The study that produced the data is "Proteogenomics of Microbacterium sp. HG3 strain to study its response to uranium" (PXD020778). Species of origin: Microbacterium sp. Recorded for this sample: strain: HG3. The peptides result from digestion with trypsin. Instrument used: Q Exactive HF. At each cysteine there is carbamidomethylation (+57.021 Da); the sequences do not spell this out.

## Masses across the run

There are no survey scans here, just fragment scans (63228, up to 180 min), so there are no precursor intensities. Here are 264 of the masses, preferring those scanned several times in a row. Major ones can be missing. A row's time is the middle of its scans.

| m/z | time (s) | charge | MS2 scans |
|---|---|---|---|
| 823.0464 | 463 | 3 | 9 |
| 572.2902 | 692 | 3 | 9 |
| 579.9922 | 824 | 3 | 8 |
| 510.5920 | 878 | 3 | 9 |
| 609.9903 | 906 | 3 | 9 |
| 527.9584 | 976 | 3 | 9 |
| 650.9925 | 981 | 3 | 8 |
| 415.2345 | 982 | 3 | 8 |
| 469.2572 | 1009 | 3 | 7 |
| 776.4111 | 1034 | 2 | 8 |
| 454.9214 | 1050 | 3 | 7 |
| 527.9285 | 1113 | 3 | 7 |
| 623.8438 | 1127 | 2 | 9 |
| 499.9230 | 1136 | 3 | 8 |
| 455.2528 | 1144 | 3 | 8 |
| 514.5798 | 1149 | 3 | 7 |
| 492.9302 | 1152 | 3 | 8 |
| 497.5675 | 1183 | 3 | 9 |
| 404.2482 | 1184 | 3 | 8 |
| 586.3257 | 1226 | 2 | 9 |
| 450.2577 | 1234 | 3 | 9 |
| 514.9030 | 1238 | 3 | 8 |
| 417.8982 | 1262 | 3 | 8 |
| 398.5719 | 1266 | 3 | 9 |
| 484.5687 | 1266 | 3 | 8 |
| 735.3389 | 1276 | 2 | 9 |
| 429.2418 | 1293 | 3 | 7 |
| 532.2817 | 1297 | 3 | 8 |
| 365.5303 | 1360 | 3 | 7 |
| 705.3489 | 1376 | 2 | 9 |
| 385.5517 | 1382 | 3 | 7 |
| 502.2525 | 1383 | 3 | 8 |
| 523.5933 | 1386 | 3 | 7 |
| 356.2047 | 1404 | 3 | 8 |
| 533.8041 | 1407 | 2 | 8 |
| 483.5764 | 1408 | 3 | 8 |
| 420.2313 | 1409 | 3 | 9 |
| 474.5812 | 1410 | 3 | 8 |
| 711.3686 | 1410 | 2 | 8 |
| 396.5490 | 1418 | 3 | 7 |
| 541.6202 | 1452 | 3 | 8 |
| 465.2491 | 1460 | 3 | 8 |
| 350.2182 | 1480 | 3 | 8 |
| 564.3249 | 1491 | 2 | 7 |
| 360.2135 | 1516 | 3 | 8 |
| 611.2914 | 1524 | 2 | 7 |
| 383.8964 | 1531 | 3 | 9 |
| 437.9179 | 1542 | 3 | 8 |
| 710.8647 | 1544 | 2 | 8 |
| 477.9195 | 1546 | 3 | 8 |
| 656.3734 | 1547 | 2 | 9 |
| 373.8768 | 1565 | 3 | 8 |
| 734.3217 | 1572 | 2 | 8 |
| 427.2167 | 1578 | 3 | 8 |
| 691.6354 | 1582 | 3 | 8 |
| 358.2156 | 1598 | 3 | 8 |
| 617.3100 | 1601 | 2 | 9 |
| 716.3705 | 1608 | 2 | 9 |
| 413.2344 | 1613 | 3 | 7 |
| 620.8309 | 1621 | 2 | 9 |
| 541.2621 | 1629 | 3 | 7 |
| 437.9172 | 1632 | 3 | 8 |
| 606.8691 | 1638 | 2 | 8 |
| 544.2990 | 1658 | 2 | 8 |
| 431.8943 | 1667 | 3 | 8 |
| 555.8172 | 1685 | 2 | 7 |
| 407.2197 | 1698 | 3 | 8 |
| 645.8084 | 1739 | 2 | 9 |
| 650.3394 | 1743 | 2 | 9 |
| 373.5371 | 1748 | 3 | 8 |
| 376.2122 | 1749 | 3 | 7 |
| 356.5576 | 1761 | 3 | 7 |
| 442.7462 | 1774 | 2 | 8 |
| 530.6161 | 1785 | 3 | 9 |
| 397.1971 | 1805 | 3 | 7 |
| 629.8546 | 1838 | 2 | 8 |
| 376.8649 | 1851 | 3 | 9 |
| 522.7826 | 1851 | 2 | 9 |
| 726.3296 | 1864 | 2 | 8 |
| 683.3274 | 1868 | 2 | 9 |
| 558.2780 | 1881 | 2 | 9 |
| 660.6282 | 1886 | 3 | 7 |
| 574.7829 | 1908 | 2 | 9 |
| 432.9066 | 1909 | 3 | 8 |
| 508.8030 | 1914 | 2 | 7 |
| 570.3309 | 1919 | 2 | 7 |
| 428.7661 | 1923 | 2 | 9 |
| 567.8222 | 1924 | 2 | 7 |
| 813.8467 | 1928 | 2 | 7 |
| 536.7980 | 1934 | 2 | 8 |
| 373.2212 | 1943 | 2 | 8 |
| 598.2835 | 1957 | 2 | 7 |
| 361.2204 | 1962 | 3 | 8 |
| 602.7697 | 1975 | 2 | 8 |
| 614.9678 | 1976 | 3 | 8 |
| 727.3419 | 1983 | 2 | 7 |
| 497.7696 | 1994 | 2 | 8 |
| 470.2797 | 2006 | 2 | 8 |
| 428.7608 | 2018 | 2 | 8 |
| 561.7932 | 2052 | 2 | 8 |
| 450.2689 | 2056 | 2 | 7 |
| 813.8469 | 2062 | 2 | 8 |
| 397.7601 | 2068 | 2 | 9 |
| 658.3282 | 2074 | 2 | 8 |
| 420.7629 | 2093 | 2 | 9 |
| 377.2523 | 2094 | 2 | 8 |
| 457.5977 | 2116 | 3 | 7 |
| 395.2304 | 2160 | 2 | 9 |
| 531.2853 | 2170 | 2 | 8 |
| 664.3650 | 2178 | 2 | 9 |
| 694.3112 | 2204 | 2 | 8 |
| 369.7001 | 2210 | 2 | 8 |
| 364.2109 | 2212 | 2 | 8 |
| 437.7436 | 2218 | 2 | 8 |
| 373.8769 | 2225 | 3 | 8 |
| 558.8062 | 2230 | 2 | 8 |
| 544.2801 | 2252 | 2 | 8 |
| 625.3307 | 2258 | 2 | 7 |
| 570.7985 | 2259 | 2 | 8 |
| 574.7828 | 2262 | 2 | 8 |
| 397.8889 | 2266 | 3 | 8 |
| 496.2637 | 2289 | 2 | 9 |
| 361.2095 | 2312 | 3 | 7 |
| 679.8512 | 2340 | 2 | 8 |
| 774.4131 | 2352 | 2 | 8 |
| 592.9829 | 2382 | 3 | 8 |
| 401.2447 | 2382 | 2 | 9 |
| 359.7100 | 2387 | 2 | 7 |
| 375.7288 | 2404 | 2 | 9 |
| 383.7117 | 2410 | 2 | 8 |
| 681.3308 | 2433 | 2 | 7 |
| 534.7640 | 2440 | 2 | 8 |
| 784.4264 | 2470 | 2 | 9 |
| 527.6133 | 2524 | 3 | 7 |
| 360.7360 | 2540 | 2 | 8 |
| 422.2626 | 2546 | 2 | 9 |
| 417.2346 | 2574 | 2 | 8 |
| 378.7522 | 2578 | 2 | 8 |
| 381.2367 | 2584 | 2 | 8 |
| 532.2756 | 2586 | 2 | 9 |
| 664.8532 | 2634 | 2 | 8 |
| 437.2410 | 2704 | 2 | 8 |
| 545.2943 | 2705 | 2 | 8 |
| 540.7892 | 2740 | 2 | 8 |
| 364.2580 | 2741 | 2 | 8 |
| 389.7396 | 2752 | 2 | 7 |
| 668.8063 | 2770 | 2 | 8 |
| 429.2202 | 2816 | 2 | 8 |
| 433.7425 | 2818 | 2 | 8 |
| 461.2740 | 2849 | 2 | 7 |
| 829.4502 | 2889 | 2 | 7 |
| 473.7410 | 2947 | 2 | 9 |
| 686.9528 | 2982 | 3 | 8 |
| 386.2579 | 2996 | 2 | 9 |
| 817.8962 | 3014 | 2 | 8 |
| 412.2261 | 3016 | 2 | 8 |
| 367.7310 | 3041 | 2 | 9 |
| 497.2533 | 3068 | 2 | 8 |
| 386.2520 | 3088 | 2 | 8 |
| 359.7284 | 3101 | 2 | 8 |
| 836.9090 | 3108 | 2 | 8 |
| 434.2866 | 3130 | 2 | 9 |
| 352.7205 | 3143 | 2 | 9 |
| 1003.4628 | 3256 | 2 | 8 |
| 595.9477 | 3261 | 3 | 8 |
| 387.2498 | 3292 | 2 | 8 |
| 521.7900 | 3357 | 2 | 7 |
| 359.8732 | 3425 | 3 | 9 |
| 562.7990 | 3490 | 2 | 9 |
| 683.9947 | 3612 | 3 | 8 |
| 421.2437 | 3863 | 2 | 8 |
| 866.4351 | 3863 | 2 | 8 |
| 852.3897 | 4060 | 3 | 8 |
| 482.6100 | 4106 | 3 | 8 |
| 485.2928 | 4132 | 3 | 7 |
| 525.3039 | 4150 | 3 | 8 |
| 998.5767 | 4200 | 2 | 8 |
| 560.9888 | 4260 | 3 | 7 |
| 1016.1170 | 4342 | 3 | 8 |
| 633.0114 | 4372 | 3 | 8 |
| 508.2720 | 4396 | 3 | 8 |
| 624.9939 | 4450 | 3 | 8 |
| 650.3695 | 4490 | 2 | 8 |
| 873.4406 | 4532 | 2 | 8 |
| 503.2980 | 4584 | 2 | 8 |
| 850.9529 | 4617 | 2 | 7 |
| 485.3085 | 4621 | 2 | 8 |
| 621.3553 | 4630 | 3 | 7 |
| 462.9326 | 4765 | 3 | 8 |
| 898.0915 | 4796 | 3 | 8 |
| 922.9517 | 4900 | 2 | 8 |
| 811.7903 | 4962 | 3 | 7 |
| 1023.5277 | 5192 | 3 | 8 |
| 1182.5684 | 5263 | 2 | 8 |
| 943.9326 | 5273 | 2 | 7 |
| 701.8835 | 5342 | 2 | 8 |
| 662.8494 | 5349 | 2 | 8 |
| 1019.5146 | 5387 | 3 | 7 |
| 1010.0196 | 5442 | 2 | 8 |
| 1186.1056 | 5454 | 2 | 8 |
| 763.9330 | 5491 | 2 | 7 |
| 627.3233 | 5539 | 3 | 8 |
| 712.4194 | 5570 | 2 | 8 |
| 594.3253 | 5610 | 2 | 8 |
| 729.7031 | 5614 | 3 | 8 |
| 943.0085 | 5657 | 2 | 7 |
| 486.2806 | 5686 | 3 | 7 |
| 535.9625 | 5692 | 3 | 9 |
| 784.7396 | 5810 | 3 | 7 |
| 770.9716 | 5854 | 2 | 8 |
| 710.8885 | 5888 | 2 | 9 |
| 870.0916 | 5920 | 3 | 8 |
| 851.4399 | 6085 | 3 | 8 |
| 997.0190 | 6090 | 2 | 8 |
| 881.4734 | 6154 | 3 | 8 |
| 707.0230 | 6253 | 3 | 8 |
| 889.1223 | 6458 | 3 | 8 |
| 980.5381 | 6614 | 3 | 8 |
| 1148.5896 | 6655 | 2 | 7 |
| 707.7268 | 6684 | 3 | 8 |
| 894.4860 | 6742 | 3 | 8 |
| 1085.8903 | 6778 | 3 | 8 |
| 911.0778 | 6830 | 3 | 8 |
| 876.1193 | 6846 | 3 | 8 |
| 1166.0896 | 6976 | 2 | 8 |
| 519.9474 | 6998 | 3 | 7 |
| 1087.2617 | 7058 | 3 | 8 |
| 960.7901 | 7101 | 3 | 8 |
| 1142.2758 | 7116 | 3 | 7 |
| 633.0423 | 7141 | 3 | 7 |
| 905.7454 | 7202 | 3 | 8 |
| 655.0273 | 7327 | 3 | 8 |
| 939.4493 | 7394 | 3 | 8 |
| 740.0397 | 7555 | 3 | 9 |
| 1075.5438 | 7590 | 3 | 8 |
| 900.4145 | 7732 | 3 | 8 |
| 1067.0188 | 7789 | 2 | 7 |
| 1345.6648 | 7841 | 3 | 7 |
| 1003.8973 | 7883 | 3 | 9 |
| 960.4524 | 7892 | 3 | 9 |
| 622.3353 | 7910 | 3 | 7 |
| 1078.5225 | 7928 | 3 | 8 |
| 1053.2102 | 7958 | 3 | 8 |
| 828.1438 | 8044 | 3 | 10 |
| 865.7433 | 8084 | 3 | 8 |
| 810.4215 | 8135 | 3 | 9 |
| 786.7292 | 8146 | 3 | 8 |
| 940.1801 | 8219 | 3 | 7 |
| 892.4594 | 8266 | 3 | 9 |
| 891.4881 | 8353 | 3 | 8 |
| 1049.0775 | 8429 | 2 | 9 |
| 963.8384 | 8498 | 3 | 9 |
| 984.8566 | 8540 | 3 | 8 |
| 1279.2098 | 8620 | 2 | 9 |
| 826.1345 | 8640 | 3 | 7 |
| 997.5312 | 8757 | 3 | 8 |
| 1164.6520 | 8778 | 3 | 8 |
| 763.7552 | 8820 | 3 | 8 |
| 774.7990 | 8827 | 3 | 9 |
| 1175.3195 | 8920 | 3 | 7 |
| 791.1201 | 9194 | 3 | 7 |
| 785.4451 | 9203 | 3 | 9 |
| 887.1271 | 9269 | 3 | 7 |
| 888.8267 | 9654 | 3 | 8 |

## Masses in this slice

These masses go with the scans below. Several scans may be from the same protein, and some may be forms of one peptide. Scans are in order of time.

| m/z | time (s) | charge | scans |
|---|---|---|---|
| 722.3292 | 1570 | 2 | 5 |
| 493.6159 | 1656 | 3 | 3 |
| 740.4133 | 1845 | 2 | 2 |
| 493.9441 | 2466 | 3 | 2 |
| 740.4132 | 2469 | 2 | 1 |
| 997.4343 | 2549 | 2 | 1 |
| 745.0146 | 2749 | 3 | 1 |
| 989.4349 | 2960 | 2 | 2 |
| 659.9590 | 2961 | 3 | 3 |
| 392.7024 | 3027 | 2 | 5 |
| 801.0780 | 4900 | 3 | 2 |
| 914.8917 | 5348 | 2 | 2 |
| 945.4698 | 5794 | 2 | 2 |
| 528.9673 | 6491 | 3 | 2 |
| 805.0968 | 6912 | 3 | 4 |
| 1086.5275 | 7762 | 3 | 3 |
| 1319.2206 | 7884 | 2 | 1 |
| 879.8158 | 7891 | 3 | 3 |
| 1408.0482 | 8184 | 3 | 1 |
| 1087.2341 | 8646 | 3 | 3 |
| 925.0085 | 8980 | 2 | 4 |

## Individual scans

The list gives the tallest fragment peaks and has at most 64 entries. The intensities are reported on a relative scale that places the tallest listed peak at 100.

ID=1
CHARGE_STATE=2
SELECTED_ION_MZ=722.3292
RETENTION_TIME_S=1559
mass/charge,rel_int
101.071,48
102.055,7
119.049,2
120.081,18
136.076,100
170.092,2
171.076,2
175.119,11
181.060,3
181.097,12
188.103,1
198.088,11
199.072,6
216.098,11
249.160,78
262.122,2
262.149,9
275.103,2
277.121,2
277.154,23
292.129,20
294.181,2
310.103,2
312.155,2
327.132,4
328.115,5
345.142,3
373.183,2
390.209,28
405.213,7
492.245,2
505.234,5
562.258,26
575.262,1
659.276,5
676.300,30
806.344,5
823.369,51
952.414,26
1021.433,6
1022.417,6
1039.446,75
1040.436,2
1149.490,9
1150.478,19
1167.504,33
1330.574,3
Peak labels: 101.071 Imm-Q, 102.055 Imm-E, 120.081 Imm-F, 136.076 Imm-Y, 175.119 y1, 188.103 int(QS-CO), 198.088 int(QS-H2O), 216.098 int(QS), 249.160 a2, 262.149 y2, 277.154 b2, 292.129 int(YQ), 327.132 int(QSE-H2O), 345.142 int(QSE), 373.183 y3-NH3, 390.209 y3, 405.213 b3, 492.245 b4, 505.234 y4, 562.258 y5, 659.276 y6-NH3, 676.300 y6, 806.344 y7-NH3, 823.369 y7, 952.414 y8, 1021.433 y9-H2O, 1022.417 y9-NH3, 1039.446 y9, 1149.490 y10-H2O, 1150.478 y10-NH3, 1167.504 y10, 1330.574 y11
Candidate sequences:
1. LYQSEFNGDQSR (prob. 0.99)

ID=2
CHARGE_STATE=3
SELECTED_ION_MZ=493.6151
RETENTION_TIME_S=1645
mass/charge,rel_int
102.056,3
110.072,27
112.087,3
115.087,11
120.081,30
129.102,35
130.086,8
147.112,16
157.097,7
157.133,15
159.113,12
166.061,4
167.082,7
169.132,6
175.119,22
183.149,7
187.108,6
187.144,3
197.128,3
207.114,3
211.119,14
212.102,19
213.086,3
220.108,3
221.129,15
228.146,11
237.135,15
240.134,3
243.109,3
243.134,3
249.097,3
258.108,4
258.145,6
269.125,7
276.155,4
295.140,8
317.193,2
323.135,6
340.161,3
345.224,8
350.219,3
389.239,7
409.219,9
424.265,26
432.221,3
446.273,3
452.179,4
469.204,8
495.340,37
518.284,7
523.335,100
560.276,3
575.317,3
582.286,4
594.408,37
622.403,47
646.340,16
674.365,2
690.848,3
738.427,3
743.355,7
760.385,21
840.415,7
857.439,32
Peak labels: 102.056 Imm-E, 112.087 Imm-R-NH3, 129.102 y1-H2O, 130.086 y1-NH3, 147.112 y1, 169.132 int(PV-CO), 197.128 int(PV), 211.119 b2-NH3, 212.102 int(PN), 228.146 b2, 243.109 int(NGA), 243.134 int(EL), 258.108 int(GAE), 258.145 y2-H2O, 269.125 int(PNG), 276.155 y2, 340.161 int(PNGA), 389.239 y3, 424.265 b4, 469.204 int(PNGAE), 495.340 a5, 518.284 y4, 523.335 b5, 582.286 int(PNGAEL), 594.408 a6, 622.403 b6, 646.340 y6, 743.355 y7-NH3, 760.385 y7, 840.415 y8-NH3, 857.439 y8
Candidate sequences:
1. ARPVVVPNGAELEK (prob. 0.99)

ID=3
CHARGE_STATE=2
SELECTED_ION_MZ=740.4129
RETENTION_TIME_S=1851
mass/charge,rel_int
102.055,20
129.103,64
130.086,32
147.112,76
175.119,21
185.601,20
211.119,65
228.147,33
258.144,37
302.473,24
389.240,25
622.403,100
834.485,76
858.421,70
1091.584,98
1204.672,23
Relative to scan 2, this peptide measures about 0.99 Da heavier. The peaks in common include scan 2's b2, b6, y1 and y3. Shifted by that mass: scan 2's y8 to 858.421.
Peak labels: 102.055 Imm-E, 129.103 y1-H2O, 130.086 y1-NH3, 147.112 y1, 211.119 b2-NH3, 228.147 b2, 258.144 y2-H2O, 389.240 y3, 622.403 b6, 834.485 b8, 858.421 y8, 1091.584 b11, 1204.672 b12
Candidate sequences:
1. ARPVVVPN[Deamidated]GAELEK (prob. 0.90)

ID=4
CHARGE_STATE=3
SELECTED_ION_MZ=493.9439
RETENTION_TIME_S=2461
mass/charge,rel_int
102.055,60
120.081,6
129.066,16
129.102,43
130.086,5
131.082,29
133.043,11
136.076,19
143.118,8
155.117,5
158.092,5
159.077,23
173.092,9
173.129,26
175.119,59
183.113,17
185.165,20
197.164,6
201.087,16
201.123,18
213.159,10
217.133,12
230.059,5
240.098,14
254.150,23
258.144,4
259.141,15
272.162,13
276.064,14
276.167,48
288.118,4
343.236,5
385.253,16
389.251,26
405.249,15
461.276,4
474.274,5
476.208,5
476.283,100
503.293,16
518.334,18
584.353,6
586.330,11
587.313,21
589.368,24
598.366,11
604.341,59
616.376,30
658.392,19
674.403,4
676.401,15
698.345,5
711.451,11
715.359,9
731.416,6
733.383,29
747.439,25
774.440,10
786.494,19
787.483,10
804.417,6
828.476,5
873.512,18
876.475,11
Peak labels: 102.055 Imm-E, 131.082 int(AS-CO), 136.076 Imm-Y, 158.092 y1-NH3, 159.077 int(AS), 173.092 int(AE-CO), 173.129 int(SL-CO), 175.119 y1, 183.113 int(SL-H2O), 201.087 int(AE), 201.123 int(SL), 254.150 int(LAS-H2O), 259.141 y2-NH3, 272.162 int(LAS), 276.167 y2, 288.118 int(SAE), 389.251 y3, 405.249 b3, 461.276 int(YILA), 476.283 y4, 518.334 b4, 586.330 y5-H2O, 587.313 y5-NH3, 589.368 b5, 604.341 y5, 658.392 b6-H2O, 676.401 b6, 733.383 y6, 747.439 b7, 804.417 y7, 876.475 b8
Candidate sequences:
1. KYILASAEQSLTR (prob. 0.85)
2. KYLLASAEQSLTR (prob. 0.10)
Leucine and isoleucine cannot be told apart here.

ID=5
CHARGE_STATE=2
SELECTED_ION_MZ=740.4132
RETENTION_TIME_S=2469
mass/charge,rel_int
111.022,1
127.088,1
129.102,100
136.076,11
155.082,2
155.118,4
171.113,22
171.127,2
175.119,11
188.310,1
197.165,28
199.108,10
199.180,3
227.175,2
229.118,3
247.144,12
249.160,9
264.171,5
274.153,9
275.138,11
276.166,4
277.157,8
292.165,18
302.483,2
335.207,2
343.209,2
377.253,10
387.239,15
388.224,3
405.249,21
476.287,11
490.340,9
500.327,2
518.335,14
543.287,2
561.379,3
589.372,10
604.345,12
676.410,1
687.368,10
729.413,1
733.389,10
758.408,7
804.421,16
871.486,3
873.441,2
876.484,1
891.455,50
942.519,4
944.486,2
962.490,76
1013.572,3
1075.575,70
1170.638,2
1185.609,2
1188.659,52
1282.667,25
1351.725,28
The same neutral mass as scan 4, in a different charge state and at about the same time. Recurring here: that scan's b6, b8, y1, y2, y4, y5, y6 and y7.
Peak labels: 136.076 Imm-Y, 175.119 y1, 199.180 int(IL-CO), 227.175 int(IL), 249.160 int(YI-CO), 264.171 a2, 274.153 b2-H2O, 275.138 b2-NH3, 276.166 y2, 277.157 int(YI), 292.165 b2, 377.253 a3, 387.239 b3-H2O, 388.224 b3-NH3, 405.249 b3, 476.287 y4, 490.340 a4, 500.327 b4-H2O, 518.335 b4, 561.379 a5, 589.372 b5, 604.345 y5, 676.410 b6, 733.389 y6, 804.421 y7, 873.441 y8-H2O, 876.484 b8, 891.455 y8, 944.486 y9-H2O, 962.490 y9, 1075.575 y10, 1188.659 y11, 1351.725 y12
Candidate sequences:
1. KYILASAEQSLTR (prob. 0.85)
2. KYLLASAEQSLTR (prob. 0.10)
Leucine and isoleucine cannot be told apart here.
Likely co-fragmented peptide: TPPGDAAIAPLSGGEK/2 at m/z 740.88, with 199.108 b2, 687.368 y7, 758.408 y8, 871.486 y9, 1185.609 y13, 1282.667 y14

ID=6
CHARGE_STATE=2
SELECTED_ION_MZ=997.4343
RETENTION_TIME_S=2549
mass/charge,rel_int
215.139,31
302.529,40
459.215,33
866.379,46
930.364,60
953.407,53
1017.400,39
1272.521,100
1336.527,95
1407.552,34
Peak labels: 215.139 b2, 459.215 y3, 930.364 y8, 953.407 y9-CH4SO, 1017.400 y9, 1272.521 y12-CH4SO, 1336.527 y12, 1407.552 y13
Candidate sequences:
1. LTGSDLAGFDSPGSDDHM[Oxidation]R (prob. 0.90)

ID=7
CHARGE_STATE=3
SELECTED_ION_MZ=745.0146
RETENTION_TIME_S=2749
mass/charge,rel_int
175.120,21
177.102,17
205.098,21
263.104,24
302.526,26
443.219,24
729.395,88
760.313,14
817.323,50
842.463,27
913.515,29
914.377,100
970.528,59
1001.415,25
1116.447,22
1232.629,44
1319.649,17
Peak labels: 175.120 y1, 177.102 int(GF-CO), 205.098 int(GF), 263.104 int(FD), 443.219 y3, 729.395 b7, 760.313 y6, 817.323 y7, 842.463 b8, 913.515 b9, 914.377 y8, 970.528 b10, 1001.415 y9, 1116.447 y10, 1232.629 b12, 1319.649 b13
Candidate sequences:
1. VRLTGSDLAGFDSPGSDDHMR (prob. 0.99)

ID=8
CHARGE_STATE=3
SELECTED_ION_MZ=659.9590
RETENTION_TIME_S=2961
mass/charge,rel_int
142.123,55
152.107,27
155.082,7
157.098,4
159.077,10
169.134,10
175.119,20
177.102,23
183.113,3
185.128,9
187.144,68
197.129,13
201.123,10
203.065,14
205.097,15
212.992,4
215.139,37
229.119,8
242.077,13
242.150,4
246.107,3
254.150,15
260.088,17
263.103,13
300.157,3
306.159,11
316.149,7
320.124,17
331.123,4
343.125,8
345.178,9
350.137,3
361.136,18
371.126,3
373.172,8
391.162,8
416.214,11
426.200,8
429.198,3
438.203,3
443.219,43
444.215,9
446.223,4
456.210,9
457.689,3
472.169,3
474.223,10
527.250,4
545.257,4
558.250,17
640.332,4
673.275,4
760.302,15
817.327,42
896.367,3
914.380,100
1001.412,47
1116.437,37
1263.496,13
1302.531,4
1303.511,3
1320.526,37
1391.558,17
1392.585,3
Compared with scan 6, the neutral mass is about 16.00 Da lighter. Shared peaks include that scan's b2. Moved by the same mass: scan 6's y3 to 443.219, y8 to 914.380, y9 to 1001.412, y12 to 1320.526, y13 to 1391.558.
Peak labels: 155.082 int(PG), 159.077 int(TG), 175.119 y1, 177.102 int(GF-CO), 185.128 int(LA), 187.144 a2, 197.129 b2-H2O, 201.123 int(DL-CO), 203.065 int(SD), 205.097 int(GF), 215.139 b2, 229.119 int(DL), 242.077 int(GSD-H2O), 242.150 int(LAG), 246.107 int(TGS), 254.150 b3-H2O, 260.088 int(GSD), 263.103 int(FD), 300.157 int(DLA), 306.159 y2, 316.149 int(SDL), 320.124 int(GFD), 350.137 int(FDS), 361.136 int(TGSD), 373.172 int(GSDL), 391.162 int(AGFD), 443.219 y3, 446.223 a5, 456.210 b5-H2O, 457.689 y8 2+, 472.169 int(PGSDD), 474.223 b5, 558.250 y4, 640.332 b7-H2O, 673.275 y5, 760.302 y6, 817.327 y7, 896.367 y8-H2O, 914.380 y8, 1001.412 y9, 1116.437 y10, 1263.496 y11, 1302.531 y12-H2O, 1303.511 y12-NH3, 1320.526 y12, 1391.558 y13
Candidate sequences:
1. LTGSDLAGFDSPGSDDHMR (prob. 0.99)

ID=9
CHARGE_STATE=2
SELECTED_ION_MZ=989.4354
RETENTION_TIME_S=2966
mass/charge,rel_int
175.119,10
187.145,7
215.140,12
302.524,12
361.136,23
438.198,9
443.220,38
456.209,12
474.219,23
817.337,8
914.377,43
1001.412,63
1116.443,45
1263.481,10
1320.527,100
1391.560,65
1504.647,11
The same neutral mass as scan 8, at another charge and at about the same time. Recurring here: scan 8's y1, y3, y7, y8, y9, y10, y12 and y13.
Peak labels: 175.119 y1, 187.145 a2, 215.140 b2, 361.136 int(TGSD), 443.220 y3, 456.209 b5-H2O, 474.219 b5, 817.337 y7, 914.377 y8, 1001.412 y9, 1116.443 y10, 1320.527 y12, 1391.560 y13, 1504.647 y14
Candidate sequences:
1. LTGSDLAGFDSPGSDDHMR (prob. 0.99)

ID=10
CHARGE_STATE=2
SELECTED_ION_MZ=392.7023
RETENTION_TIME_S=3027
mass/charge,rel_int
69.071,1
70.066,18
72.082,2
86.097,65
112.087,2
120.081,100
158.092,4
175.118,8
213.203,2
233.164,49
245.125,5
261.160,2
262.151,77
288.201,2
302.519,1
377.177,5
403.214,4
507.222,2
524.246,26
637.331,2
Peak labels: none
Candidate sequences: unidentified

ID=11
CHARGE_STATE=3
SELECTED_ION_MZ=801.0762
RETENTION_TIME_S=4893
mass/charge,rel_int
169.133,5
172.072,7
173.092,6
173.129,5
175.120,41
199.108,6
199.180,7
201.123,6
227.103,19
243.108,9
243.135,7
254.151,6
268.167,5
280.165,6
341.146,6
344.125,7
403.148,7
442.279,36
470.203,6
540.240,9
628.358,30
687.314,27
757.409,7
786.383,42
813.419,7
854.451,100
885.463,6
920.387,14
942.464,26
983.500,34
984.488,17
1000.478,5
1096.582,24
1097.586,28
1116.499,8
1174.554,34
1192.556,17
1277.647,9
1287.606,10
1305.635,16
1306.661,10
Peak labels: 172.072 b2, 173.129 int(SI-CO), 175.120 y1, 199.108 int(EP-CO), 201.123 int(SI), 227.103 int(EP), 243.108 b3, 243.135 int(IE), 268.167 int(PAV), 442.279 y4, 628.358 y5, 757.409 y6, 786.383 y13-NH3 2+, 813.419 b8, 854.451 y7, 942.464 b9, 983.500 y8, 1096.582 y9, 1097.586 y9 iso1, 1174.554 b11-H2O, 1192.556 b11, 1277.647 a12, 1305.635 b12
Candidate sequences:
1. NGALRDSVEYSIIEPEWPAVR (prob. 0.99)
Likely co-fragmented peptide: EGATFQNGDPVTADDVVFSYDR/3 at m/z 801.70, with 540.240 y4, 687.314 y5, 1000.478 y8, 1116.499 b11

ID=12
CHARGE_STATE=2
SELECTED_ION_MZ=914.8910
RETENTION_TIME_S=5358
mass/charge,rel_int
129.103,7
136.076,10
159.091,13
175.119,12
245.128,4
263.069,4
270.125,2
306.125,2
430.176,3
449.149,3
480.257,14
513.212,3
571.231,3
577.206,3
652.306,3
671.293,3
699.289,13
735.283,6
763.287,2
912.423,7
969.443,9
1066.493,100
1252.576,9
Peak labels: 136.076 Imm-Y, 159.091 Imm-W, 175.119 y1, 245.128 y2-NH3, 263.069 int(DM[Oxidation]), 430.176 b4, 449.149 int(WDM[Oxidation]), 480.257 y4, 513.212 b5-CH4SO, 577.206 b5, 652.306 y6, 699.289 b6-CH4SO, 763.287 b6, 912.423 y8, 969.443 y9, 1066.493 y10, 1252.576 y11
Candidate sequences:
1. AGWDM[Oxidation]WPGPYGDFASR (prob. 0.99)

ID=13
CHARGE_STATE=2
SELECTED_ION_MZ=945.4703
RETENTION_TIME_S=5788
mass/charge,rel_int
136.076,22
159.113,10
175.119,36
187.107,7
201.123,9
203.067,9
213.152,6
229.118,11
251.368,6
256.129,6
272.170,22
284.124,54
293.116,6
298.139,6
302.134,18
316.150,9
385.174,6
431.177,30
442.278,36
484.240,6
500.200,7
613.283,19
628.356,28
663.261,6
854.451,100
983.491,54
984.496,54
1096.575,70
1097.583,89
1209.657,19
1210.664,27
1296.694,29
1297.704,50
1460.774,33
Against scan 11, the neutral mass is about 511.28 Da lighter. Recurring here: scan 11's y1, y4, y5, y7, y8 and y9. Shifted by that mass: that scan's b8 to 302.134 (b3 here), b9 to 431.177 (b4 here).
Peak labels: 136.076 Imm-Y, 159.113 int(SV-CO), 175.119 y1, 187.107 int(SV), 201.123 int(SI), 203.067 b2, 229.118 int(VE), 284.124 b3-H2O, 298.139 int(SVE-H2O), 302.134 b3, 316.150 int(SVE), 431.177 b4, 442.278 y4, 628.356 y5, 663.261 b6-H2O, 854.451 y7, 983.491 y8, 984.496 y8 iso1, 1096.575 y9, 1097.583 y9 iso1, 1209.657 y10, 1210.664 y10 iso1, 1296.694 y11
Candidate sequences:
1. DSVEYSIIEPEWPAVR (prob. 0.99)

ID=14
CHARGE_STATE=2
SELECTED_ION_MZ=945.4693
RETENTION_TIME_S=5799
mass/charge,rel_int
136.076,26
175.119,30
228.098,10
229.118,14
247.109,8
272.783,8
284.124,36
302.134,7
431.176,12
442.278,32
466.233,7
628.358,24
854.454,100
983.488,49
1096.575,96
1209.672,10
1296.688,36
Same precursor as scan 13 and at about the same time. The peaks in common include scan 13's y1, y4, y5, y7, y8, y9, y10 and y11.
Peak labels: 136.076 Imm-Y, 175.119 y1, 229.118 int(VE), 284.124 b3-H2O, 302.134 b3, 431.176 b4, 442.278 y4, 628.358 y5, 854.454 y7, 983.488 y8, 1096.575 y9, 1209.672 y10, 1296.688 y11
Candidate sequences:
1. DSVEYSIIEPEWPAVR (prob. 0.99)

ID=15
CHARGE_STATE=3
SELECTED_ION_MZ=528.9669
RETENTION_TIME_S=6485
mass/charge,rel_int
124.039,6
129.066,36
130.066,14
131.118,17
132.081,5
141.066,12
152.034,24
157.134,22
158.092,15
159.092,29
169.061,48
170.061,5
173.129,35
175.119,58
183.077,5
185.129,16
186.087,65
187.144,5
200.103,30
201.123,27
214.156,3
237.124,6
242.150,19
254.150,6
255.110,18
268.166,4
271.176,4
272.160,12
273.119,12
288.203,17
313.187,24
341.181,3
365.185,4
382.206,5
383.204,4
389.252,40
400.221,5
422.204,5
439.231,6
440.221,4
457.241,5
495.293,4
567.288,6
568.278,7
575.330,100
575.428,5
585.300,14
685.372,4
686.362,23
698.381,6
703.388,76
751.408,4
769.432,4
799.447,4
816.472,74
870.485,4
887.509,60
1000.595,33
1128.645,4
Peak labels: 157.134 int(LA-CO), 158.092 a2, 159.092 Imm-W, 169.061 b2-NH3, 173.129 int(SL-CO), 175.119 y1, 185.129 int(LA), 186.087 b2, 200.103 int(AQ), 201.123 int(SL), 214.156 int(QL-CO), 242.150 int(QL), 254.150 int(SLA-H2O), 255.110 b3-H2O, 271.176 y2-NH3, 272.160 int(SLA), 273.119 b3, 288.203 y2, 313.187 int(LAQ), 389.252 y3, 400.221 int(QSLA), 439.231 b5-H2O, 457.241 b5, 567.288 b6-H2O, 568.278 b6-NH3, 575.330 y4, 585.300 b6, 685.372 y5-H2O, 686.362 y5-NH3, 698.381 b7, 703.388 y5, 751.408 b8-H2O, 799.447 y6-NH3, 816.472 y6, 870.485 y7-NH3, 887.509 y7, 1000.595 y8, 1128.645 y9
Candidate sequences:
1. GQSLAQLALQWTLR (prob. 0.99)

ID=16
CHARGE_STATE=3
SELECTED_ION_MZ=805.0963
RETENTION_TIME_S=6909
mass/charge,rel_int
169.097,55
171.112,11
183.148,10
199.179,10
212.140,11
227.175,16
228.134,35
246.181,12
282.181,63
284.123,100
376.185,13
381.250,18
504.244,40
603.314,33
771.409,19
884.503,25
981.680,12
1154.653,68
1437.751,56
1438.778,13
Peak labels: none
Candidate sequences: no reliable match

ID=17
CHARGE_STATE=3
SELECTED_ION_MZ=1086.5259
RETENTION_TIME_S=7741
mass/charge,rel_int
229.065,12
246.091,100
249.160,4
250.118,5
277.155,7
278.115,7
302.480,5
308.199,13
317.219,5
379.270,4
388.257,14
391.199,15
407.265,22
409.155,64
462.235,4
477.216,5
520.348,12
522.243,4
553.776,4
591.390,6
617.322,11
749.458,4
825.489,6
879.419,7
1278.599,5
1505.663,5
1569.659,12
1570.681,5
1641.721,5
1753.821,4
Peak labels: 229.065 b2-NH3, 246.091 b2, 249.160 int(YL-CO), 250.118 int(NY-CO), 277.155 int(YL), 278.115 int(NY), 308.199 int(PPL), 317.219 y3, 388.257 y4, 391.199 int(NYL), 407.265 int(PPLV), 409.155 b3, 462.235 int(NYLA), 520.348 int(PPLVI), 522.243 b4, 591.390 int(PPLVIA), 617.322 y6, 879.419 y8, 1278.599 y11, 1505.663 y14-CH4SO, 1569.659 y14
Candidate sequences:
1. MNYLASPPLVIAYALAGSM[Oxidation]HFDFDNDALGK (prob. 0.90)

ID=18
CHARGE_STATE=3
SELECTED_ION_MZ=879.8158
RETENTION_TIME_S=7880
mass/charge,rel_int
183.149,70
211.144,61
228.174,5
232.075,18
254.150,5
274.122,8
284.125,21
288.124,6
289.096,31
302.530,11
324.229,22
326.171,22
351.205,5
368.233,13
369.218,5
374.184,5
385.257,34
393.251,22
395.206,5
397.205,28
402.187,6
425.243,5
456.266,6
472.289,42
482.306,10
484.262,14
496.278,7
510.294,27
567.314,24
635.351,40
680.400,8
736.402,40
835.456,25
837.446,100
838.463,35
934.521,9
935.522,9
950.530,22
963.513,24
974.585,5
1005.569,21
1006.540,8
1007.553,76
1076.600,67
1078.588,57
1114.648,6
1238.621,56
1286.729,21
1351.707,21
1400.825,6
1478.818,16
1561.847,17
Peak labels: 183.149 a2, 211.144 b2, 232.075 int(CA), 274.122 int(LC), 284.125 int(PDA), 289.096 int(CAG), 324.229 int(LPL), 326.171 b3, 368.233 y3-NH3, 385.257 y3, 397.205 b4, 425.243 int(PLDV), 472.289 y4, 484.262 int(PLLC), 496.278 int(PLDVA), 510.294 b5, 567.314 int(PLDVAA), 635.351 y5, 736.402 y6, 835.456 b8, 837.446 y7, 934.521 b9, 935.522 b9 iso1, 950.530 y8, 1005.569 b10, 1007.553 y9, 1076.600 b11, 1078.588 y10, 1238.621 y11, 1286.729 b13, 1351.707 y12, 1561.847 y14
Candidate sequences:
1. IPDALPLDVAAPLLCAGITTYSPLR (prob. 0.99)

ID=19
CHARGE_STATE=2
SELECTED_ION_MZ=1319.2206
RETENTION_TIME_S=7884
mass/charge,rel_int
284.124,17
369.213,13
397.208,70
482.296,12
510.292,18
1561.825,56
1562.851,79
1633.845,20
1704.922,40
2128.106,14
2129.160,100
Same neutral mass as scan 18, at another charge and at about the same time. Shared peaks include that scan's b4, b5 and y14.
Peak labels: 284.124 int(PDA), 369.213 a4, 397.208 b4, 482.296 a5, 510.292 b5, 1561.825 y14, 2128.106 y20
Candidate sequences:
1. IPDALPLDVAAPLLCAGITTYSPLR (prob. 0.60)

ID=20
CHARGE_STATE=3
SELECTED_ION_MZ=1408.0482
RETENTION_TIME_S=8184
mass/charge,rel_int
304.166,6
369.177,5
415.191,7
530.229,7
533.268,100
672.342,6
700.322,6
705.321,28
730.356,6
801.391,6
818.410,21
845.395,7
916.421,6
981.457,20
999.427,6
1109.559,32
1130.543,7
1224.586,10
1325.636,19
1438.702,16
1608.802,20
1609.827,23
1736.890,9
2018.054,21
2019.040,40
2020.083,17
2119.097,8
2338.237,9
Peak labels: 304.166 y2, 415.191 b3, 530.229 b4, 533.268 y5, 700.322 b6, 705.321 y7, 801.391 b7, 818.410 y8, 916.421 b8, 981.457 y9, 999.427 b9-H2O, 1109.559 y10, 1130.543 b10, 1224.586 y11, 1325.636 y12, 1438.702 y13, 1608.802 y15, 1736.890 y16, 2018.054 y19, 2019.040 y19 iso1, 2119.097 y20
Candidate sequences:
1. WVEDGLTDTLEQSGLGAIAFTPLAQGLLTDKYLGDGTAER (prob. 0.90)

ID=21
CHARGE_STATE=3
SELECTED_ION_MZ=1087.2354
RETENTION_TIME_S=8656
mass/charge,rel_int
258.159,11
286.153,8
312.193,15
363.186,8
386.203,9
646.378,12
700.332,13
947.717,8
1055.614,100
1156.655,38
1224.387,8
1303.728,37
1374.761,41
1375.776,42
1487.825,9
Relative to scan 20, this peptide measures about 962.44 Da lighter. Shared peaks include scan 20's b6. Moved by the same mass: scan 20's y15 to 646.378 (y6 here), y19 to 1055.614 (y10 here), y20 to 1156.655 (y11 here).
Peak labels: 258.159 a2, 286.153 b2, 312.193 int(TPL), 363.186 y3, 386.203 int(QSGL), 646.378 y6, 700.332 b6, 1055.614 y10, 1156.655 y11, 1303.728 y12, 1374.761 y13, 1375.776 y13 iso1, 1487.825 y14
Candidate sequences:
1. WVEDGLTDTLEQSGLGAIAFTPLAQGLLTDK (prob. 0.90)

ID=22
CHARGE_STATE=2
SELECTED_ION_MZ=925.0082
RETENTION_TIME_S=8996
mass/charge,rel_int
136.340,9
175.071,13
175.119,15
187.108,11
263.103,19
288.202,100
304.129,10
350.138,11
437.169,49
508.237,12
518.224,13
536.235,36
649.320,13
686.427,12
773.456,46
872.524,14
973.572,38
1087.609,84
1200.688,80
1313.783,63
Peak labels: 175.071 b2, 175.119 y1, 187.108 int(VS), 263.103 int(FD), 288.202 y2, 304.129 b3-H2O, 350.138 int(SFD), 437.169 b4, 508.237 a5, 518.224 b5-H2O, 536.235 b5, 649.320 b6, 686.427 y6, 773.456 y7, 872.524 y8, 973.572 y9, 1087.609 y10, 1200.688 y11, 1313.783 y12
Candidate sequences:
1. SSFDVILNTVSAVIDLR (prob. 0.99)

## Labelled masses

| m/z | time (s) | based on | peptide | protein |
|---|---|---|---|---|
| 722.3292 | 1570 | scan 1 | LYQSEFNGDQSR | Uncharacterized protein (A0ACD4BBW7) |
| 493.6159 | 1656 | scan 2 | ARPVVVPNGAELEK | - |
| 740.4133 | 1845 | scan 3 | ARPVVVPN[Deamidated]GAELEK | - |
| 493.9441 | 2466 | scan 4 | KYILASAEQSLTR | mgrA |
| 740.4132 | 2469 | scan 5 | KYILASAEQSLTR | mgrA |
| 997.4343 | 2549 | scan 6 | LTGSDLAGFDSPGSDDHM[Oxidation]R | Siderophore-interacting protein (A0AAJ6ARZ1) |
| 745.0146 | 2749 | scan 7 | VRLTGSDLAGFDSPGSDDHMR | Siderophore-interacting protein (A0AAJ6ARZ1) |
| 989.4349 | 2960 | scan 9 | LTGSDLAGFDSPGSDDHMR | Siderophore-interacting protein (A0AAJ6ARZ1) |
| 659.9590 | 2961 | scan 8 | LTGSDLAGFDSPGSDDHMR | Siderophore-interacting protein (A0AAJ6ARZ1) |
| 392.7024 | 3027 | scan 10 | unassigned | - |
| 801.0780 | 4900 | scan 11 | NGALRDSVEYSIIEPEWPAVR | GNAT family N-acetyltransferase (A0ACD4B3J4) |
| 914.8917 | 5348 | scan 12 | AGWDM[Oxidation]WPGPYGDFASR | mgrA |
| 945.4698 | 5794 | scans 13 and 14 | DSVEYSIIEPEWPAVR | GNAT family N-acetyltransferase (A0ACD4B3J4) |
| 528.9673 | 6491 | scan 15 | GQSLAQLALQWTLR | mgrA |
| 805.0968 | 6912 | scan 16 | unassigned | - |
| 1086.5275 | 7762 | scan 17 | MNYLASPPLVIAYALAGSM[Oxidation]HFDFDNDALGK | - |
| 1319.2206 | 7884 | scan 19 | IPDALPLDVAAPLLCAGITTYSPLR (uncertain) | NAD(P)-dependent alcohol dehydrogenase (A0ACD4B7N1), if the peptide is right |
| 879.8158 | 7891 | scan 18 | IPDALPLDVAAPLLCAGITTYSPLR | NAD(P)-dependent alcohol dehydrogenase (A0ACD4B7N1) |
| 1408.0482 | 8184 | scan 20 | WVEDGLTDTLEQSGLGAIAFTPLAQGLLTDKYLGDGTAER | mgrA |
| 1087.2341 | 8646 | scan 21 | WVEDGLTDTLEQSGLGAIAFTPLAQGLLTDK | mgrA |
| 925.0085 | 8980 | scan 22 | SSFDVILNTVSAVIDLR | NAD(P)-dependent alcohol dehydrogenase (A0ACD4B7N1) |

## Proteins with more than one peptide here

- Scans 4, 5, 12, 15, 20 and 21: 5 peptides of L-glyceraldehyde 3-phosphate reductase (mgrA, A0AAJ5SLN0, Microbacterium maritypicum). These scans cover residues 113-141, 217-256 and 287-300 of its 355 residues.
- Scans 6, 7, 8 and 9: 2 peptides of Siderophore-interacting protein (PWF71_03620, A0AAJ6ARZ1, Microbacterium maritypicum). These scans cover residues 37-57 of its 255 residues.
- Scans 11, 13 and 14: 2 peptides of GNAT family N-acetyltransferase (NMQ05_12890, A0ACD4B3J4, Microbacterium maritypicum). These scans cover residues 169-189 of its 200 residues.
- Scans 18 and 22: 2 peptides of NAD(P)-dependent alcohol dehydrogenase (NMQ05_02430, A0ACD4B7N1, Microbacterium maritypicum). These scans cover residues 144-168 and 236-252 of its 348 residues. Scan 19 may belong here too.